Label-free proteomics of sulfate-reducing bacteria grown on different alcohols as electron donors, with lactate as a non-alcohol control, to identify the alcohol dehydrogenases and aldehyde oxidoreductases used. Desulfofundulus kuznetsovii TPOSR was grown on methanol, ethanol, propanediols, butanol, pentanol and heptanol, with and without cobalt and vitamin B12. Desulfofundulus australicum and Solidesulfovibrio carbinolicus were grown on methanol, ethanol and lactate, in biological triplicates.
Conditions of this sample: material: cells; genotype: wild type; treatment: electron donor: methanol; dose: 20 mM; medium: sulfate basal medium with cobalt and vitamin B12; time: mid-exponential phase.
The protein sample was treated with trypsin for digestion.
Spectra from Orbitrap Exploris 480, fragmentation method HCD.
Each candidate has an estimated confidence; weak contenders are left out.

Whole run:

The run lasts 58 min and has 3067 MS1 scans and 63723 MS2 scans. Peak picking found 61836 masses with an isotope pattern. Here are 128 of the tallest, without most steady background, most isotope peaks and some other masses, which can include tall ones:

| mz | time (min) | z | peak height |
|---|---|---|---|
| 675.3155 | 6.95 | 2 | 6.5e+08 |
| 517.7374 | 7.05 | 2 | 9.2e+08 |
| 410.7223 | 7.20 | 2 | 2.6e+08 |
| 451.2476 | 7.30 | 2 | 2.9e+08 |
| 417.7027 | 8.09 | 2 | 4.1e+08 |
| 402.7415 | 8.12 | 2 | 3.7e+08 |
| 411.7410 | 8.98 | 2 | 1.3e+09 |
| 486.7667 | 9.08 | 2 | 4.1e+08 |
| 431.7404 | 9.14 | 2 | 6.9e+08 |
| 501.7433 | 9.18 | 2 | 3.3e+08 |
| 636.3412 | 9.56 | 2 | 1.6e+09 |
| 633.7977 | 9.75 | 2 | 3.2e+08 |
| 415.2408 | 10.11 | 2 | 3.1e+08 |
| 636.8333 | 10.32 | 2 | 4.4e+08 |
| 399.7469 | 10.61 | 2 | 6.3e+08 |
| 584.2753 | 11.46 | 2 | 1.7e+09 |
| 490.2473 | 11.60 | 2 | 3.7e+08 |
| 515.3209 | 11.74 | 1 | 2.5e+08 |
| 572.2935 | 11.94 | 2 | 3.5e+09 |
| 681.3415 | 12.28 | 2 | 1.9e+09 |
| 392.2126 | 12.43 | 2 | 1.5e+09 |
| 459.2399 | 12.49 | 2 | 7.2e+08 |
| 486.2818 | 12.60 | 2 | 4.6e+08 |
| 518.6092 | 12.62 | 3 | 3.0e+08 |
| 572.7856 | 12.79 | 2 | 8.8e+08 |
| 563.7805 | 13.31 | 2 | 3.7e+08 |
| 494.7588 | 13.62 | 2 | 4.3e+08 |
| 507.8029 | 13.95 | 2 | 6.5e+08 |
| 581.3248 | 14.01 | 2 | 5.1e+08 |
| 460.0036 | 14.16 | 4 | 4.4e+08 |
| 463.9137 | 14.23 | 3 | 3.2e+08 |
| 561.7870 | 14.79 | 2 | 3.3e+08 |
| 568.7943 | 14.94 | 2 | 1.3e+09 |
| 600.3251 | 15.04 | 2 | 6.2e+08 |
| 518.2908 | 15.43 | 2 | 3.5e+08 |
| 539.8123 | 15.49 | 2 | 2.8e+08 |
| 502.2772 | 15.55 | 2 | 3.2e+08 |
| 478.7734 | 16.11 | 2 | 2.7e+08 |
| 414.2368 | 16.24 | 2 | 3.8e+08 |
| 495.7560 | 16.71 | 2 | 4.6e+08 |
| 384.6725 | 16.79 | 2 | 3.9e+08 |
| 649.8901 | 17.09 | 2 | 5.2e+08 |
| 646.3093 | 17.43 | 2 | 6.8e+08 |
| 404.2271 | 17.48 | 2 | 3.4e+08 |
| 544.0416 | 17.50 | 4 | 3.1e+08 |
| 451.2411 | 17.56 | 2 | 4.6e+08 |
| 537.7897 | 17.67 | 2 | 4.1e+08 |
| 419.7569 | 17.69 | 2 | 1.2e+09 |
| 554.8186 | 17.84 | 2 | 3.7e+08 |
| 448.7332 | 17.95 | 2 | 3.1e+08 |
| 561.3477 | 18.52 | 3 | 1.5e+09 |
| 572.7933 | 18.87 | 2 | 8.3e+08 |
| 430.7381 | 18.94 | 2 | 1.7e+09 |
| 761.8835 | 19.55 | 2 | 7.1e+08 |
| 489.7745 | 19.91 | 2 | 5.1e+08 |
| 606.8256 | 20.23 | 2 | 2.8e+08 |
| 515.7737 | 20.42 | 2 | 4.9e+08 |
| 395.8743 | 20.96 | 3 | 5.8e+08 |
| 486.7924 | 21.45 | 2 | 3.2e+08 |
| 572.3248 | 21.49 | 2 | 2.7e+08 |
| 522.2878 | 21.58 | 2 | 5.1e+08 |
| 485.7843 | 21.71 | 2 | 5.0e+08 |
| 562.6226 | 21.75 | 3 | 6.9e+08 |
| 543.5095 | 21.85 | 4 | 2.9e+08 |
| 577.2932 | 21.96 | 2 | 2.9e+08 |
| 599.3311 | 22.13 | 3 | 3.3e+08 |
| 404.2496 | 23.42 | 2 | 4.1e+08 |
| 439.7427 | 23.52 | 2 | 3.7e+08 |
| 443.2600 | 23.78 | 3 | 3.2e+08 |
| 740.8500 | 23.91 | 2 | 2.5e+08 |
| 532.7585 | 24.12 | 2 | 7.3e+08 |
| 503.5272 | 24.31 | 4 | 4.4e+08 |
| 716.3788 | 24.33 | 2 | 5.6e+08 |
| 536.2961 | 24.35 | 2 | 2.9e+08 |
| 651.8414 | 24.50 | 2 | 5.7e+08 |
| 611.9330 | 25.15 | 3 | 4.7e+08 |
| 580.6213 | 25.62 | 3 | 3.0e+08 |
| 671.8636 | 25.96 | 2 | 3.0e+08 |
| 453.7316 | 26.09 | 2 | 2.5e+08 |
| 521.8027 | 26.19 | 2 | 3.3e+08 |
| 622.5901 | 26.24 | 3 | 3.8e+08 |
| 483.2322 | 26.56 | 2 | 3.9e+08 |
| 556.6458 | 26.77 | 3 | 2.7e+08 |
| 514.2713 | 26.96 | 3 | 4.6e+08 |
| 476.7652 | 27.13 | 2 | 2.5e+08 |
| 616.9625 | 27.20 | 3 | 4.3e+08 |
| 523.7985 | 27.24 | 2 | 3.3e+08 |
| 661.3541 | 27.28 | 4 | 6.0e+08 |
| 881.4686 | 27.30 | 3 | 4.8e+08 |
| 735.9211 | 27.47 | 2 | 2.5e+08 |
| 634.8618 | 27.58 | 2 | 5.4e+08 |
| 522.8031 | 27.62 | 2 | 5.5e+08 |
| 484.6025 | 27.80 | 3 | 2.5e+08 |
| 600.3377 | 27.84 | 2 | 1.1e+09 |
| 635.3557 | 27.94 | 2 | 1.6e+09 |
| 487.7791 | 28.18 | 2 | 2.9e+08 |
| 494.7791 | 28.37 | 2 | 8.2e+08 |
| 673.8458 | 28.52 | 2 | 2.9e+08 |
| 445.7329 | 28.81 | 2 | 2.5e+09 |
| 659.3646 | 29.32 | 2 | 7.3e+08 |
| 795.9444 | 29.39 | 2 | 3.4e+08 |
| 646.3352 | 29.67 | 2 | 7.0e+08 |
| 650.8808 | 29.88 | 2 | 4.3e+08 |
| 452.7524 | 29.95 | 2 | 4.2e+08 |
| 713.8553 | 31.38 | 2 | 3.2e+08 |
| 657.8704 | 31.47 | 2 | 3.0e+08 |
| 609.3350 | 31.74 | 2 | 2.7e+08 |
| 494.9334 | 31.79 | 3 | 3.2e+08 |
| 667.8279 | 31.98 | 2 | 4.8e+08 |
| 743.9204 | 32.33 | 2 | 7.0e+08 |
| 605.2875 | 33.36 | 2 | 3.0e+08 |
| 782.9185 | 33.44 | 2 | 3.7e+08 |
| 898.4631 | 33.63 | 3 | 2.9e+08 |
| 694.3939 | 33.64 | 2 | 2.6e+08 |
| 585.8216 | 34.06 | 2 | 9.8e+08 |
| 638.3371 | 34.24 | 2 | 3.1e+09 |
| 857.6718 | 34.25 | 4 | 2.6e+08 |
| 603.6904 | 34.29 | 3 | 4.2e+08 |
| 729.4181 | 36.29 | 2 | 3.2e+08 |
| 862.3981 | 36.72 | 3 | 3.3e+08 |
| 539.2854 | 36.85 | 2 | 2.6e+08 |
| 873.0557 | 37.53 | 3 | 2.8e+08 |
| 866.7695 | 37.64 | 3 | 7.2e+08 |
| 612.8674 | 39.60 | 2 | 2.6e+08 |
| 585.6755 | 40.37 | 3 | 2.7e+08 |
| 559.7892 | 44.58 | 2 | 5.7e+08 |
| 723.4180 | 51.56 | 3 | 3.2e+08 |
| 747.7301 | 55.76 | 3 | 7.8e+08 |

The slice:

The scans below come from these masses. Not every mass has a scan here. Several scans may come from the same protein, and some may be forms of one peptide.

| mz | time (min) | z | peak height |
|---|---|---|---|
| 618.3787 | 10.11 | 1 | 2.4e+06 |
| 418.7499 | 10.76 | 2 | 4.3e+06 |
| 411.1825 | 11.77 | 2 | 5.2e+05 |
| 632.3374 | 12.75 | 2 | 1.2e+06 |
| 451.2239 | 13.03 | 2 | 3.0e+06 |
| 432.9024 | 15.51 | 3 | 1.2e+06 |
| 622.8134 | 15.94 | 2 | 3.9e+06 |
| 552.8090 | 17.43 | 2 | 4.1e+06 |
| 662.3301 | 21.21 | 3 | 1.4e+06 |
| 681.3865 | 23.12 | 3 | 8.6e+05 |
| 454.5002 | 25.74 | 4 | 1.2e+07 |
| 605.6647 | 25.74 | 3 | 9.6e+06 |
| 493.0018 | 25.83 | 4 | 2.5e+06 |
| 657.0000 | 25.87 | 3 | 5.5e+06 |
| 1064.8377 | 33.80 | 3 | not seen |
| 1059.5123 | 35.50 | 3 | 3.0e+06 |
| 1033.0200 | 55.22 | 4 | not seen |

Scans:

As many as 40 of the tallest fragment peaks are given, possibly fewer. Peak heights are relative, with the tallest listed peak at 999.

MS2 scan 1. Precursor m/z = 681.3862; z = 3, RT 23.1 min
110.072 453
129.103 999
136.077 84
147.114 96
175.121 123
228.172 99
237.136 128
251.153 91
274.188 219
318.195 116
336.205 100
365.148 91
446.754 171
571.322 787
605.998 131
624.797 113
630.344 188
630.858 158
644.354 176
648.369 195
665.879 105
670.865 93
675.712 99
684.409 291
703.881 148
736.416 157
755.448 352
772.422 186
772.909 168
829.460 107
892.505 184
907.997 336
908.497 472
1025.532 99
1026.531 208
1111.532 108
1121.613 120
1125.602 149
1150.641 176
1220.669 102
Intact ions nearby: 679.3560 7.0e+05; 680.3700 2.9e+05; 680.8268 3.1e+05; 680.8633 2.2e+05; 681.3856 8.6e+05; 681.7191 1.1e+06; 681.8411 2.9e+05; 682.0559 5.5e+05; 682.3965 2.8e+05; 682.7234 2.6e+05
Proposed peptide: VKGTIHWVSAAHALPAEVR (0.99)
Assignments: 175.12 -> y_1, 274.19 -> y_2, 571.32 -> y_5, 684.41 -> y_6, 755.45 -> y_7, 892.51 -> y_8, 446.75 -> y_8^2, 1121.61 -> y_11, 1220.67 -> y_12, 703.88 -> y_13^2, 772.42 -> y_14^2, 908.00 -> y_17^2, 228.17 -> b_2, 1150.64 -> b_11, 644.35 -> b_12^2, 736.42 -> b_14^2, 670.87 -> b_13-H2O^2, 675.71 -> parent-NH3^3, 251.15 -> IH internal, 110.07 -> immonium H, 908.50 -> y_17^2 isotope

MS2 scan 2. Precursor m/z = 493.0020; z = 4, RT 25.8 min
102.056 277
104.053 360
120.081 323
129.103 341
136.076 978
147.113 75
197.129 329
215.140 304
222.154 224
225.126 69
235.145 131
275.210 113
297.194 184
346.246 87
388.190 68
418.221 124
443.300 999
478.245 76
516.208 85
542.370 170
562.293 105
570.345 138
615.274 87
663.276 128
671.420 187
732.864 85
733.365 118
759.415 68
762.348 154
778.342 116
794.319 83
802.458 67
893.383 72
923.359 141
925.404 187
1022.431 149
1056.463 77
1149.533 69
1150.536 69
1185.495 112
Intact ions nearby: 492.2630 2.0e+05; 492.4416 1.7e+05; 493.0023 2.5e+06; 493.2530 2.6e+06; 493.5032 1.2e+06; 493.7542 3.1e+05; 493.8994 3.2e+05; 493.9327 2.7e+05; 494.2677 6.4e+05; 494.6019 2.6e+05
Proposed peptide: ELYVERDDFMEVPAKK (0.99)
Assignments: 147.11 -> y_1, 275.21 -> y_2, 346.25 -> y_3, 443.30 -> y_4, 222.15 -> y_4^2, 542.37 -> y_5, 671.42 -> y_6, 802.46 -> y_7, 732.86 -> y_12^2, 129.10 -> y_1-H2O, 225.13 -> b_2-H2O, 388.19 -> b_3-H2O, 1149.53 -> b_9-H2O, 102.06 -> a_1, 215.14 -> a_2, 197.13 -> VP internal, 297.19 -> PAK internal, 516.21 -> ERDD internal, 104.05 -> immonium M, 120.08 -> immonium F, 136.08 -> immonium Y, 733.37 -> y_12^2 isotope, 1150.54 -> b_9-H2O isotope

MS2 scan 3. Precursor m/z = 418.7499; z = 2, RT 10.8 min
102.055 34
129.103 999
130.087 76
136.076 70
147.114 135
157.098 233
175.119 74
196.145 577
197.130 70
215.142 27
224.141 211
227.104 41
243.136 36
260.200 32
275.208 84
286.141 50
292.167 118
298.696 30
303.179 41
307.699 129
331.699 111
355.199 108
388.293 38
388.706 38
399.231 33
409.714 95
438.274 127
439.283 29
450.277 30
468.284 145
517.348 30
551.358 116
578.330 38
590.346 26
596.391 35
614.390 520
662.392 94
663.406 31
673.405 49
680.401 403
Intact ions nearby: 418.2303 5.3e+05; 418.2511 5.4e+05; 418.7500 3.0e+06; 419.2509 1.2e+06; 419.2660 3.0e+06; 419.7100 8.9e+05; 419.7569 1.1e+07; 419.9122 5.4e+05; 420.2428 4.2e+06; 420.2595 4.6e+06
Proposed peptide: GVEYKLK (0.85); alternatively something unlisted (0.15)
Assignments: 147.11 -> y_1, 260.20 -> y_2, 388.29 -> y_3, 551.36 -> y_4, 680.40 -> y_5, 157.10 -> b_2, 286.14 -> b_3, 130.09 -> y_1-NH3, 662.39 -> y_5-H2O, 331.70 -> y_5-H2O^2, 129.10 -> a_2, 292.17 -> YK internal, 102.06 -> immonium E, 136.08 -> immonium Y

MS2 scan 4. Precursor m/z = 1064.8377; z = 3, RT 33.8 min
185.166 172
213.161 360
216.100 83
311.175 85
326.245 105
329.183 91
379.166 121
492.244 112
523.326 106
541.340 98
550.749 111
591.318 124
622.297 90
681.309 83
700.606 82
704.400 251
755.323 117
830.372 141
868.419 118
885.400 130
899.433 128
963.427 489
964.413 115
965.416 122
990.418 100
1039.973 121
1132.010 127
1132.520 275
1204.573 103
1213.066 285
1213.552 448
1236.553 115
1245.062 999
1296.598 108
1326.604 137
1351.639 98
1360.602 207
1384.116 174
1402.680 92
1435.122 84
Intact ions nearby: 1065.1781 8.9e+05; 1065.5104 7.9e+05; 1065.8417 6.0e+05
Proposed peptide: LVITNYPEGQVEDINFPYHPEDTAM[Oxidation]GAR (0.90)
Assignments: 622.30 -> y_6, 963.43 -> y_9, 550.75 -> y_10^2, 1360.60 -> y_12, 1132.01 -> y_20^2, 1245.06 -> y_22^2, 1326.60 -> y_23^2, 213.16 -> b_2, 326.25 -> b_3, 541.34 -> b_5, 704.40 -> b_6, 1296.60 -> y_12-CH4SO, 1213.07 -> y_22-CH4SO^2, 1236.55 -> y_22-NH3^2, 523.33 -> b_5-H2O, 185.17 -> a_2, 216.10 -> TN internal, 311.18 -> ITN-H2O internal, 329.18 -> ITN internal, 379.17 -> TNY internal, 1132.52 -> y_20^2 isotope

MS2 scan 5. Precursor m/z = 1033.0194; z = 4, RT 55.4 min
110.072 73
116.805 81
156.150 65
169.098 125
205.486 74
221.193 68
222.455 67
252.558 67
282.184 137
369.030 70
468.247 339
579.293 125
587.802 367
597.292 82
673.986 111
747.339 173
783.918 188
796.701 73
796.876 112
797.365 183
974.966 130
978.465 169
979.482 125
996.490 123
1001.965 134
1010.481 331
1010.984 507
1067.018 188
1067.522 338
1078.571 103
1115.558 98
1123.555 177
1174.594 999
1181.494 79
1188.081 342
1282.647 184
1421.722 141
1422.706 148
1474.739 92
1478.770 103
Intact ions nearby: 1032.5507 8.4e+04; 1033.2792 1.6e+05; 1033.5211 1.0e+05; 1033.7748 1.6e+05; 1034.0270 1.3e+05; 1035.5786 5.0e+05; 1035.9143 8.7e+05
Proposed peptide: GDFMDHLNPHSLEVIENALIEPALADIPVGENVQFER (0.90)
Assignments: 579.29 -> y_4, 978.47 -> y_8, 1174.59 -> y_10, 587.80 -> y_10^2, 747.34 -> b_13^2, 796.88 -> b_14^2, 974.97 -> b_17^2, 1010.48 -> b_18^2, 673.99 -> b_18^3, 1067.02 -> b_19^2, 1123.56 -> b_20^2, 1188.08 -> b_21^2, 1421.72 -> b_26^2, 1001.97 -> b_18-NH3^2, 169.10 -> PA internal, 282.18 -> PAL internal, 468.25 -> PALAD internal, 110.07 -> immonium H, 1010.98 -> b_18^2 isotope, 1067.52 -> b_19^2 isotope

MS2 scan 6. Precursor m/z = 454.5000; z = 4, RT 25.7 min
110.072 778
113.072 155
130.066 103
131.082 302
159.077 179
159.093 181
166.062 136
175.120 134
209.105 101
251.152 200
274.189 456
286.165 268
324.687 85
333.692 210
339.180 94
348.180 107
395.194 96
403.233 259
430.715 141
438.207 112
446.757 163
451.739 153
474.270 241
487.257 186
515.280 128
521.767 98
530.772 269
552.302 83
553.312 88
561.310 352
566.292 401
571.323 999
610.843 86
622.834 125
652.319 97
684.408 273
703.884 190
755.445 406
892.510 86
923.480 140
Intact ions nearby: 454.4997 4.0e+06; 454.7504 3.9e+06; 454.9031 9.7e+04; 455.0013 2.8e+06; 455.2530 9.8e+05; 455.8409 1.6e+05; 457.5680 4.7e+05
Relative to scan 1, the neutral mass is about 227.17 Da lighter. Recurring here: scan 1's y_1, y_2, y_5, y_6, y_7, y_8, y_8^2 and y_13^2. Shifted by that mass, divided by the ion's charge: scan 1's b_11 to 923.48 (b_9 here), b_12^2 to 530.77 (b_10^2 here), b_14^2 to 622.83 (b_12^2 here).
Proposed peptide: GTIHWVSAAHALPAEVR (0.99)
Assignments: 175.12 -> y_1, 274.19 -> y_2, 403.23 -> y_3, 474.27 -> y_4, 571.32 -> y_5, 286.17 -> y_5^2, 684.41 -> y_6, 755.45 -> y_7, 892.51 -> y_8, 446.76 -> y_8^2, 561.31 -> y_11^2, 610.84 -> y_12^2, 703.88 -> y_13^2, 515.28 -> y_14^3, 159.08 -> b_2, 923.48 -> b_9, 530.77 -> b_10^2, 566.29 -> b_11^2, 622.83 -> b_12^2, 553.31 -> y_5-H2O, 552.30 -> y_11-H2O^2, 521.77 -> b_10-H2O^2, 131.08 -> a_2, 209.11 -> AH internal, 251.15 -> IH internal, 110.07 -> immonium H, 159.09 -> immonium W

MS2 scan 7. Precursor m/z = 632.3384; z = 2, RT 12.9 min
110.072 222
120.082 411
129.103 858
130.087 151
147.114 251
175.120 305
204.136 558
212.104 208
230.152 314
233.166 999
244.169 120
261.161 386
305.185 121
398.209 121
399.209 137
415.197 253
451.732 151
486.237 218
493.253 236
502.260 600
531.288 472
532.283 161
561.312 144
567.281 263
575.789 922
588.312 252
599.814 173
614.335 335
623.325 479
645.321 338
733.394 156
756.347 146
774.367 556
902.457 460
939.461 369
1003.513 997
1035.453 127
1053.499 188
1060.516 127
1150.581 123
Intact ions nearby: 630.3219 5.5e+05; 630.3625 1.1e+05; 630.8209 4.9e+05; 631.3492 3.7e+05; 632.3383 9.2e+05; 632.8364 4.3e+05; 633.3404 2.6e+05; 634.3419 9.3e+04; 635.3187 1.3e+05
Proposed peptide: LFTKENPTEGK (0.99)
Assignments: 147.11 -> y_1, 204.14 -> y_2, 531.29 -> y_5, 645.32 -> y_6, 774.37 -> y_7, 902.46 -> y_8, 451.73 -> y_8^2, 1003.51 -> y_9, 502.26 -> y_9^2, 1150.58 -> y_10, 575.79 -> y_10^2, 261.16 -> b_2, 733.39 -> b_6, 129.10 -> y_1-H2O, 130.09 -> y_1-NH3, 756.35 -> y_7-H2O, 493.25 -> y_9-H2O^2, 567.28 -> y_10-NH3^2, 233.17 -> a_2, 623.33 -> parent-H2O^2, 212.10 -> NP internal, 230.15 -> TK internal, 120.08 -> immonium F

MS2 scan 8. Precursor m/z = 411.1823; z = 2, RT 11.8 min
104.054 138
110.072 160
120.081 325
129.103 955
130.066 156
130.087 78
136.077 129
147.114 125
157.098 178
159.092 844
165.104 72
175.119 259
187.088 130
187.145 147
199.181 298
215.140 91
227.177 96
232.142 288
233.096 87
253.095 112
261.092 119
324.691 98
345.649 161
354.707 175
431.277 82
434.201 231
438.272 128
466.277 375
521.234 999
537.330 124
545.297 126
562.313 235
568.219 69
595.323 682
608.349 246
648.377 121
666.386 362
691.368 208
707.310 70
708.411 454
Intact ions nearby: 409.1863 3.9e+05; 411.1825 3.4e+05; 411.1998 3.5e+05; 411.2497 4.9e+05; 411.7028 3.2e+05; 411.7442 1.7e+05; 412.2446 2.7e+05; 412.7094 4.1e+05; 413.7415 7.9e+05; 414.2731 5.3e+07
Proposed peptide: GGWSSDGR (0.99)
Assignments: 175.12 -> y_1, 232.14 -> y_2, 434.20 -> y_4, 521.23 -> y_5, 707.31 -> y_6, 345.65 -> y_6-NH3^2, 159.09 -> immonium W

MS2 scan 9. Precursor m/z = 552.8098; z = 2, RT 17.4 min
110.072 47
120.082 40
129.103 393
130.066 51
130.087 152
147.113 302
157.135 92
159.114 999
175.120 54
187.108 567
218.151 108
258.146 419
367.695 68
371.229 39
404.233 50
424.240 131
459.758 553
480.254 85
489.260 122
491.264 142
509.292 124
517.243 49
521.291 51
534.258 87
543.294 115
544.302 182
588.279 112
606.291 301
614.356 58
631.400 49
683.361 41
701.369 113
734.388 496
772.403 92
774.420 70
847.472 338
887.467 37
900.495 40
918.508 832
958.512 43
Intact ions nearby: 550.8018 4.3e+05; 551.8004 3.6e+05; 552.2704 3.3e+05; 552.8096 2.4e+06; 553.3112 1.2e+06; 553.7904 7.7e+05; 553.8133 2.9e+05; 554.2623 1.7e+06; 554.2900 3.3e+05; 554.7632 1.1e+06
Proposed peptide: SVALKDSWAK (0.99)
Assignments: 147.11 -> y_1, 218.15 -> y_2, 404.23 -> y_3, 491.26 -> y_4, 606.29 -> y_5, 734.39 -> y_6, 367.70 -> y_6^2, 847.47 -> y_7, 424.24 -> y_7^2, 918.51 -> y_8, 459.76 -> y_8^2, 509.29 -> y_9^2, 187.11 -> b_2, 258.15 -> b_3, 371.23 -> b_4, 614.36 -> b_6, 887.47 -> b_8, 958.51 -> b_9, 129.10 -> y_1-H2O, 130.09 -> y_1-NH3, 588.28 -> y_5-H2O, 900.50 -> y_8-H2O, 159.11 -> a_2, 517.24 -> KDSW internal

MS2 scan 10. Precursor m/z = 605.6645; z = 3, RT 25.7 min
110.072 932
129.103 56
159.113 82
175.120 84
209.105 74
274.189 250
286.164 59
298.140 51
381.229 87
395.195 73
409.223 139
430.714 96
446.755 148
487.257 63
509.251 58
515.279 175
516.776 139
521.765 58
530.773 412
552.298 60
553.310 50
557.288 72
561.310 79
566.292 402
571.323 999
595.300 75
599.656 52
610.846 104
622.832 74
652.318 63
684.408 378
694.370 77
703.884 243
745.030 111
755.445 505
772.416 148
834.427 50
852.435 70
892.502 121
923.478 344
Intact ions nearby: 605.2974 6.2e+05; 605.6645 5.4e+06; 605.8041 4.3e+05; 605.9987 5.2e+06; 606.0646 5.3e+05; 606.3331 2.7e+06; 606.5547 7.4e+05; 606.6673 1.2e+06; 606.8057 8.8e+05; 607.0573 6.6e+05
The same neutral mass as scan 6, at another charge and at about the same time. The peaks in common include that scan's y_6, y_7, y_8, y_8^2, y_11^2, y_12^2, y_13^2 and y_14^3.
Proposed peptide: GTIHWVSAAHALPAEVR (0.99)
Assignments: 175.12 -> y_1, 274.19 -> y_2, 571.32 -> y_5, 286.16 -> y_5^2, 684.41 -> y_6, 755.45 -> y_7, 892.50 -> y_8, 446.76 -> y_8^2, 561.31 -> y_11^2, 610.85 -> y_12^2, 703.88 -> y_13^2, 772.42 -> y_14^2, 515.28 -> y_14^3, 409.22 -> b_4, 595.30 -> b_5, 694.37 -> b_6, 852.44 -> b_8, 923.48 -> b_9, 530.77 -> b_10^2, 566.29 -> b_11^2, 622.83 -> b_12^2, 553.31 -> y_5-H2O, 552.30 -> y_11-H2O^2, 834.43 -> b_8-H2O, 521.77 -> b_10-H2O^2, 557.29 -> b_11-H2O^2, 381.23 -> a_4, 599.66 -> parent-H2O^3, 209.11 -> AH internal, 298.14 -> PAE internal, 110.07 -> immonium H

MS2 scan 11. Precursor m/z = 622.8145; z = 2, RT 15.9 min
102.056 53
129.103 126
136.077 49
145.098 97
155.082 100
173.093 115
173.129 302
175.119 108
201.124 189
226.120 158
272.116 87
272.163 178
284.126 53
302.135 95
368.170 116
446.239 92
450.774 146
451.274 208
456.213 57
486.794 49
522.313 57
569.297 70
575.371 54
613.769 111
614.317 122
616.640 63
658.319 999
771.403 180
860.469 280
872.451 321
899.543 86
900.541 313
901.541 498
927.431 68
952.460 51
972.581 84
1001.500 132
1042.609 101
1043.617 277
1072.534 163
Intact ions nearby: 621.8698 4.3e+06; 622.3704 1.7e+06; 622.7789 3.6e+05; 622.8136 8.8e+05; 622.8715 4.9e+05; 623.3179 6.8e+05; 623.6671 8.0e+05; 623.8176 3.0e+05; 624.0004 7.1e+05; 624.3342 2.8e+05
Proposed peptide: ATAETLPDEAAR (0.99)
Assignments: 175.12 -> y_1, 446.24 -> y_4, 658.32 -> y_6, 771.40 -> y_7, 872.45 -> y_8, 1001.50 -> y_9, 1072.53 -> y_10, 173.09 -> b_2, 155.08 -> b_2-H2O, 226.12 -> b_3-H2O, 456.21 -> b_5-H2O, 569.30 -> b_6-H2O, 145.10 -> a_2, 284.13 -> TAE-H2O internal, 302.14 -> TAE internal, 102.06 -> immonium E

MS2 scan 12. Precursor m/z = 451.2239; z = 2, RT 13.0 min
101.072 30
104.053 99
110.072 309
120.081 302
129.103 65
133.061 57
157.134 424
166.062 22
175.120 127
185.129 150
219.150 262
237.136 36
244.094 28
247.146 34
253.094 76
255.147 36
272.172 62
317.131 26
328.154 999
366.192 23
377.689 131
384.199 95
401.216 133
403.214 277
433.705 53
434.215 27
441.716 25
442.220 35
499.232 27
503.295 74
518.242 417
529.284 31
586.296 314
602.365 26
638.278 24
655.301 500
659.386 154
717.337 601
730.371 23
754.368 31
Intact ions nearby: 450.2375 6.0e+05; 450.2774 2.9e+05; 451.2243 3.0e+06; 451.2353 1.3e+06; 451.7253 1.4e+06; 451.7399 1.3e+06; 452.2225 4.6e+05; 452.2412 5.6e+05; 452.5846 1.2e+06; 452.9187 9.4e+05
Proposed peptide: FVHDMPR (0.99)
Assignments: 175.12 -> y_1, 272.17 -> y_2, 403.21 -> y_3, 518.24 -> y_4, 655.30 -> y_5, 328.15 -> y_5^2, 754.37 -> y_6, 377.69 -> y_6^2, 247.15 -> b_2, 499.23 -> b_4, 255.15 -> y_2-NH3, 638.28 -> y_5-NH3, 366.19 -> b_3-H2O, 219.15 -> a_2, 442.22 -> parent-H2O^2, 237.14 -> VH internal, 253.09 -> HD internal, 104.05 -> immonium M, 110.07 -> immonium H, 120.08 -> immonium F

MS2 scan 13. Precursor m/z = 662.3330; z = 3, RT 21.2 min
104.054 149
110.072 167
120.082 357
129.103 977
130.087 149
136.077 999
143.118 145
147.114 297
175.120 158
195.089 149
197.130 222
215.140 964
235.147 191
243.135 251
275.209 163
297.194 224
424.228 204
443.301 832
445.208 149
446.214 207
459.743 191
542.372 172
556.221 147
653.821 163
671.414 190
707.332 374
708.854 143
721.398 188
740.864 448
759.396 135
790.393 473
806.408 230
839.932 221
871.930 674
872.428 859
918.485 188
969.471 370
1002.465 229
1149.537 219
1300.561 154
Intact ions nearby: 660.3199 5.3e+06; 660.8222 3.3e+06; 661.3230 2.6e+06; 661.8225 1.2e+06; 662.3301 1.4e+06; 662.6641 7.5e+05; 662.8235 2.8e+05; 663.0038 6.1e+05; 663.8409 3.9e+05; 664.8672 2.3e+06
Compared with scan 2, the neutral mass is about 16.00 Da heavier. The peaks in common include scan 2's y_1, y_2, y_4, y_5 and y_6. Moved by the same mass, divided by the ion's charge: that scan's y_12^2 to 740.86.
Proposed peptide: ELYVERDDFM[Oxidation]EVPAKK (0.99)
Assignments: 147.11 -> y_1, 275.21 -> y_2, 443.30 -> y_4, 542.37 -> y_5, 671.41 -> y_6, 740.86 -> y_12^2, 790.39 -> y_13^2, 871.93 -> y_14^2, 243.14 -> b_2, 129.10 -> y_1-H2O, 130.09 -> y_1-NH3, 839.93 -> y_14-CH4SO^2, 1002.47 -> b_8-H2O, 1149.54 -> b_9-H2O, 215.14 -> a_2, 197.13 -> VP internal, 297.19 -> PAK internal, 104.05 -> immonium M, 120.08 -> immonium F, 136.08 -> immonium Y, 872.43 -> y_14^2 isotope

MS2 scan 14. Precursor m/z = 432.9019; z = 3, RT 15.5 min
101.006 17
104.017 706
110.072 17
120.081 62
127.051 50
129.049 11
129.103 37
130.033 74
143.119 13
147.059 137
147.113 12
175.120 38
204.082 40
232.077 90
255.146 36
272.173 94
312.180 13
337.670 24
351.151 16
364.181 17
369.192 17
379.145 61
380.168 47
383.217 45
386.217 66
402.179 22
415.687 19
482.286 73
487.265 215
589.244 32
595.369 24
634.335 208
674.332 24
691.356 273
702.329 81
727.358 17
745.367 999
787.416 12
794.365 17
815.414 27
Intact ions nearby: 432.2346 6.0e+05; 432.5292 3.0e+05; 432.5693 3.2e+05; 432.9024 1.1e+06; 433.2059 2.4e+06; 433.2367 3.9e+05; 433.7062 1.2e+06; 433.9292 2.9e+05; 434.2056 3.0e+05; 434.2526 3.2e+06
Proposed peptide: no confident match

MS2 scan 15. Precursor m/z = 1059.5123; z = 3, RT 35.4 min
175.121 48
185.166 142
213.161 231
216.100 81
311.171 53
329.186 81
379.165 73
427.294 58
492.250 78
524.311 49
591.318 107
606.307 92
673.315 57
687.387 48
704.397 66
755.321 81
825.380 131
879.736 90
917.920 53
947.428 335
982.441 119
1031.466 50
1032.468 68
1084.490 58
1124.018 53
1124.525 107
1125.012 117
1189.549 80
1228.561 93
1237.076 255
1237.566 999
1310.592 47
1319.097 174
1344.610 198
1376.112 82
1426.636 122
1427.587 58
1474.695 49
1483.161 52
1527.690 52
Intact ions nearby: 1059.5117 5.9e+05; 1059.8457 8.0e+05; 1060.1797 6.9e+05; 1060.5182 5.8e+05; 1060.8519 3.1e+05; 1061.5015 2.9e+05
Against scan 4, this peptide measures about 15.98 Da lighter. Recurring here: scan 4's b_2 and b_6. Shifted by that mass, divided by the ion's charge: scan 4's y_6 to 606.31, y_12 to 1344.61, y_20^2 to 1124.02, y_22^2 to 1237.08.
Proposed peptide: LVITNYPEGQVEDINFPYHPEDTAMGAR (0.90)
Assignments: 175.12 -> y_1, 606.31 -> y_6, 947.43 -> y_9, 1084.49 -> y_10, 1344.61 -> y_12, 1124.02 -> y_20^2, 1237.08 -> y_22^2, 213.16 -> b_2, 427.29 -> b_4, 704.40 -> b_6, 1228.56 -> y_22-NH3^2, 524.31 -> b_5-NH3, 185.17 -> a_2, 311.17 -> ITN-H2O internal, 329.19 -> ITN internal, 379.17 -> TNY internal, 492.25 -> ITNY internal, 1124.53 -> y_20^2 isotope

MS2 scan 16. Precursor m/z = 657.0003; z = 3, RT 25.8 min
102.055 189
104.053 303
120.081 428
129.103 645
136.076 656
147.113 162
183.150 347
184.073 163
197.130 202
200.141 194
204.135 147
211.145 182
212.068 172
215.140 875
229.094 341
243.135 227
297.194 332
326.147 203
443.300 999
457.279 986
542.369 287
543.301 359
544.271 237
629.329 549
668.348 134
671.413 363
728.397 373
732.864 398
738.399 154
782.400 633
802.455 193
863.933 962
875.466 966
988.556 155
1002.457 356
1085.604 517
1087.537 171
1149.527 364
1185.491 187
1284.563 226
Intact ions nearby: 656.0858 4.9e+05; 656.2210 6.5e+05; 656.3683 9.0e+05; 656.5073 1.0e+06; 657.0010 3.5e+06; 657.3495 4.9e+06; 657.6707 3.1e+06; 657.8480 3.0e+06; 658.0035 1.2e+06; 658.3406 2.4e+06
Same neutral mass as scan 2, in a different charge state and at about the same time. The peaks in common include scan 2's y_1, y_4, y_5, y_6, y_7 and y_12^2.
Proposed peptide: ELYVERDDFMEVPAKK (0.99)
Assignments: 147.11 -> y_1, 443.30 -> y_4, 542.37 -> y_5, 671.41 -> y_6, 802.46 -> y_7, 668.35 -> y_11^2, 732.86 -> y_12^2, 782.40 -> y_13^2, 863.93 -> y_14^2, 243.14 -> b_2, 129.10 -> y_1-H2O, 1002.46 -> b_8-H2O, 1149.53 -> b_9-H2O, 102.06 -> a_1, 215.14 -> a_2, 197.13 -> VP internal, 200.14 -> AK internal, 297.19 -> PAK internal, 104.05 -> immonium M, 120.08 -> immonium F, 136.08 -> immonium Y
Further peaks fit a co-eluting peptide: NNPIFVGDPGVGK [z=2] - 204.14 -> y_2, 229.09 -> b_2, 326.15 -> b_3, 457.28 -> y_5, 629.33 -> y_7, 728.40 -> y_8, 875.47 -> y_9, 988.56 -> y_10, 1085.60 -> y_11

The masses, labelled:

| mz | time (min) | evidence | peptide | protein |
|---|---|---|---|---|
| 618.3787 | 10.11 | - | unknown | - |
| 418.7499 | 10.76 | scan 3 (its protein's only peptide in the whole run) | GVEYKLK | P-loop NTPase (A0A6N7IRL5) (rests on one peptide) |
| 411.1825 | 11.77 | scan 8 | GGWSSDGR | glnS |
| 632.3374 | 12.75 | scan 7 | LFTKENPTEGK | glnS |
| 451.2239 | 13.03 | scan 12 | FVHDMPR | (Fe-S)-binding protein (A0A4P6HIP3) |
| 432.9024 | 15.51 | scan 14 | unknown | - |
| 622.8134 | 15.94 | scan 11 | ATAETLPDEAAR | (Fe-S)-binding protein (A0A4P6HIP3) |
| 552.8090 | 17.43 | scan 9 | SVALKDSWAK | glnS |
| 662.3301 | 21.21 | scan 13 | ELYVERDDFM[Oxidation]EVPAKK | glnS |
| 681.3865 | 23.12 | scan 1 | VKGTIHWVSAAHALPAEVR | glnS |
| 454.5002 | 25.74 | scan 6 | GTIHWVSAAHALPAEVR | glnS |
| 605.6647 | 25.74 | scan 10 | GTIHWVSAAHALPAEVR | glnS |
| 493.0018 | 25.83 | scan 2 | ELYVERDDFMEVPAKK | glnS |
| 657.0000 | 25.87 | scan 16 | ELYVERDDFMEVPAKK | glnS |
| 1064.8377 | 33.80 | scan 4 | LVITNYPEGQVEDINFPYHPEDTAM[Oxidation]GAR | glnS |
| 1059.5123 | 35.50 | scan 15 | LVITNYPEGQVEDINFPYHPEDTAMGAR | glnS |
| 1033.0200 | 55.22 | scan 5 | GDFMDHLNPHSLEVIENALIEPALADIPVGENVQFER | glnS |

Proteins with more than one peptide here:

- Scans 1, 2, 4, 5, 6, 7, 8, 9, 10, 13, 15 and 16: 8 peptides of Glutamine--tRNA ligase (glnS, A0A4P6I5M8, Solidesulfovibrio carbinolicus). These scans cover residues 362-389, 396-411, 456-463, 465-483, 488-535 and 555-564 of its 567 residues.
- Scans 11 and 12: 2 peptides of (Fe-S)-binding protein (C3Y92_06685, A0A4P6HIP3, Solidesulfovibrio carbinolicus). These scans cover residues 26-32 and 139-150 of its 169 residues.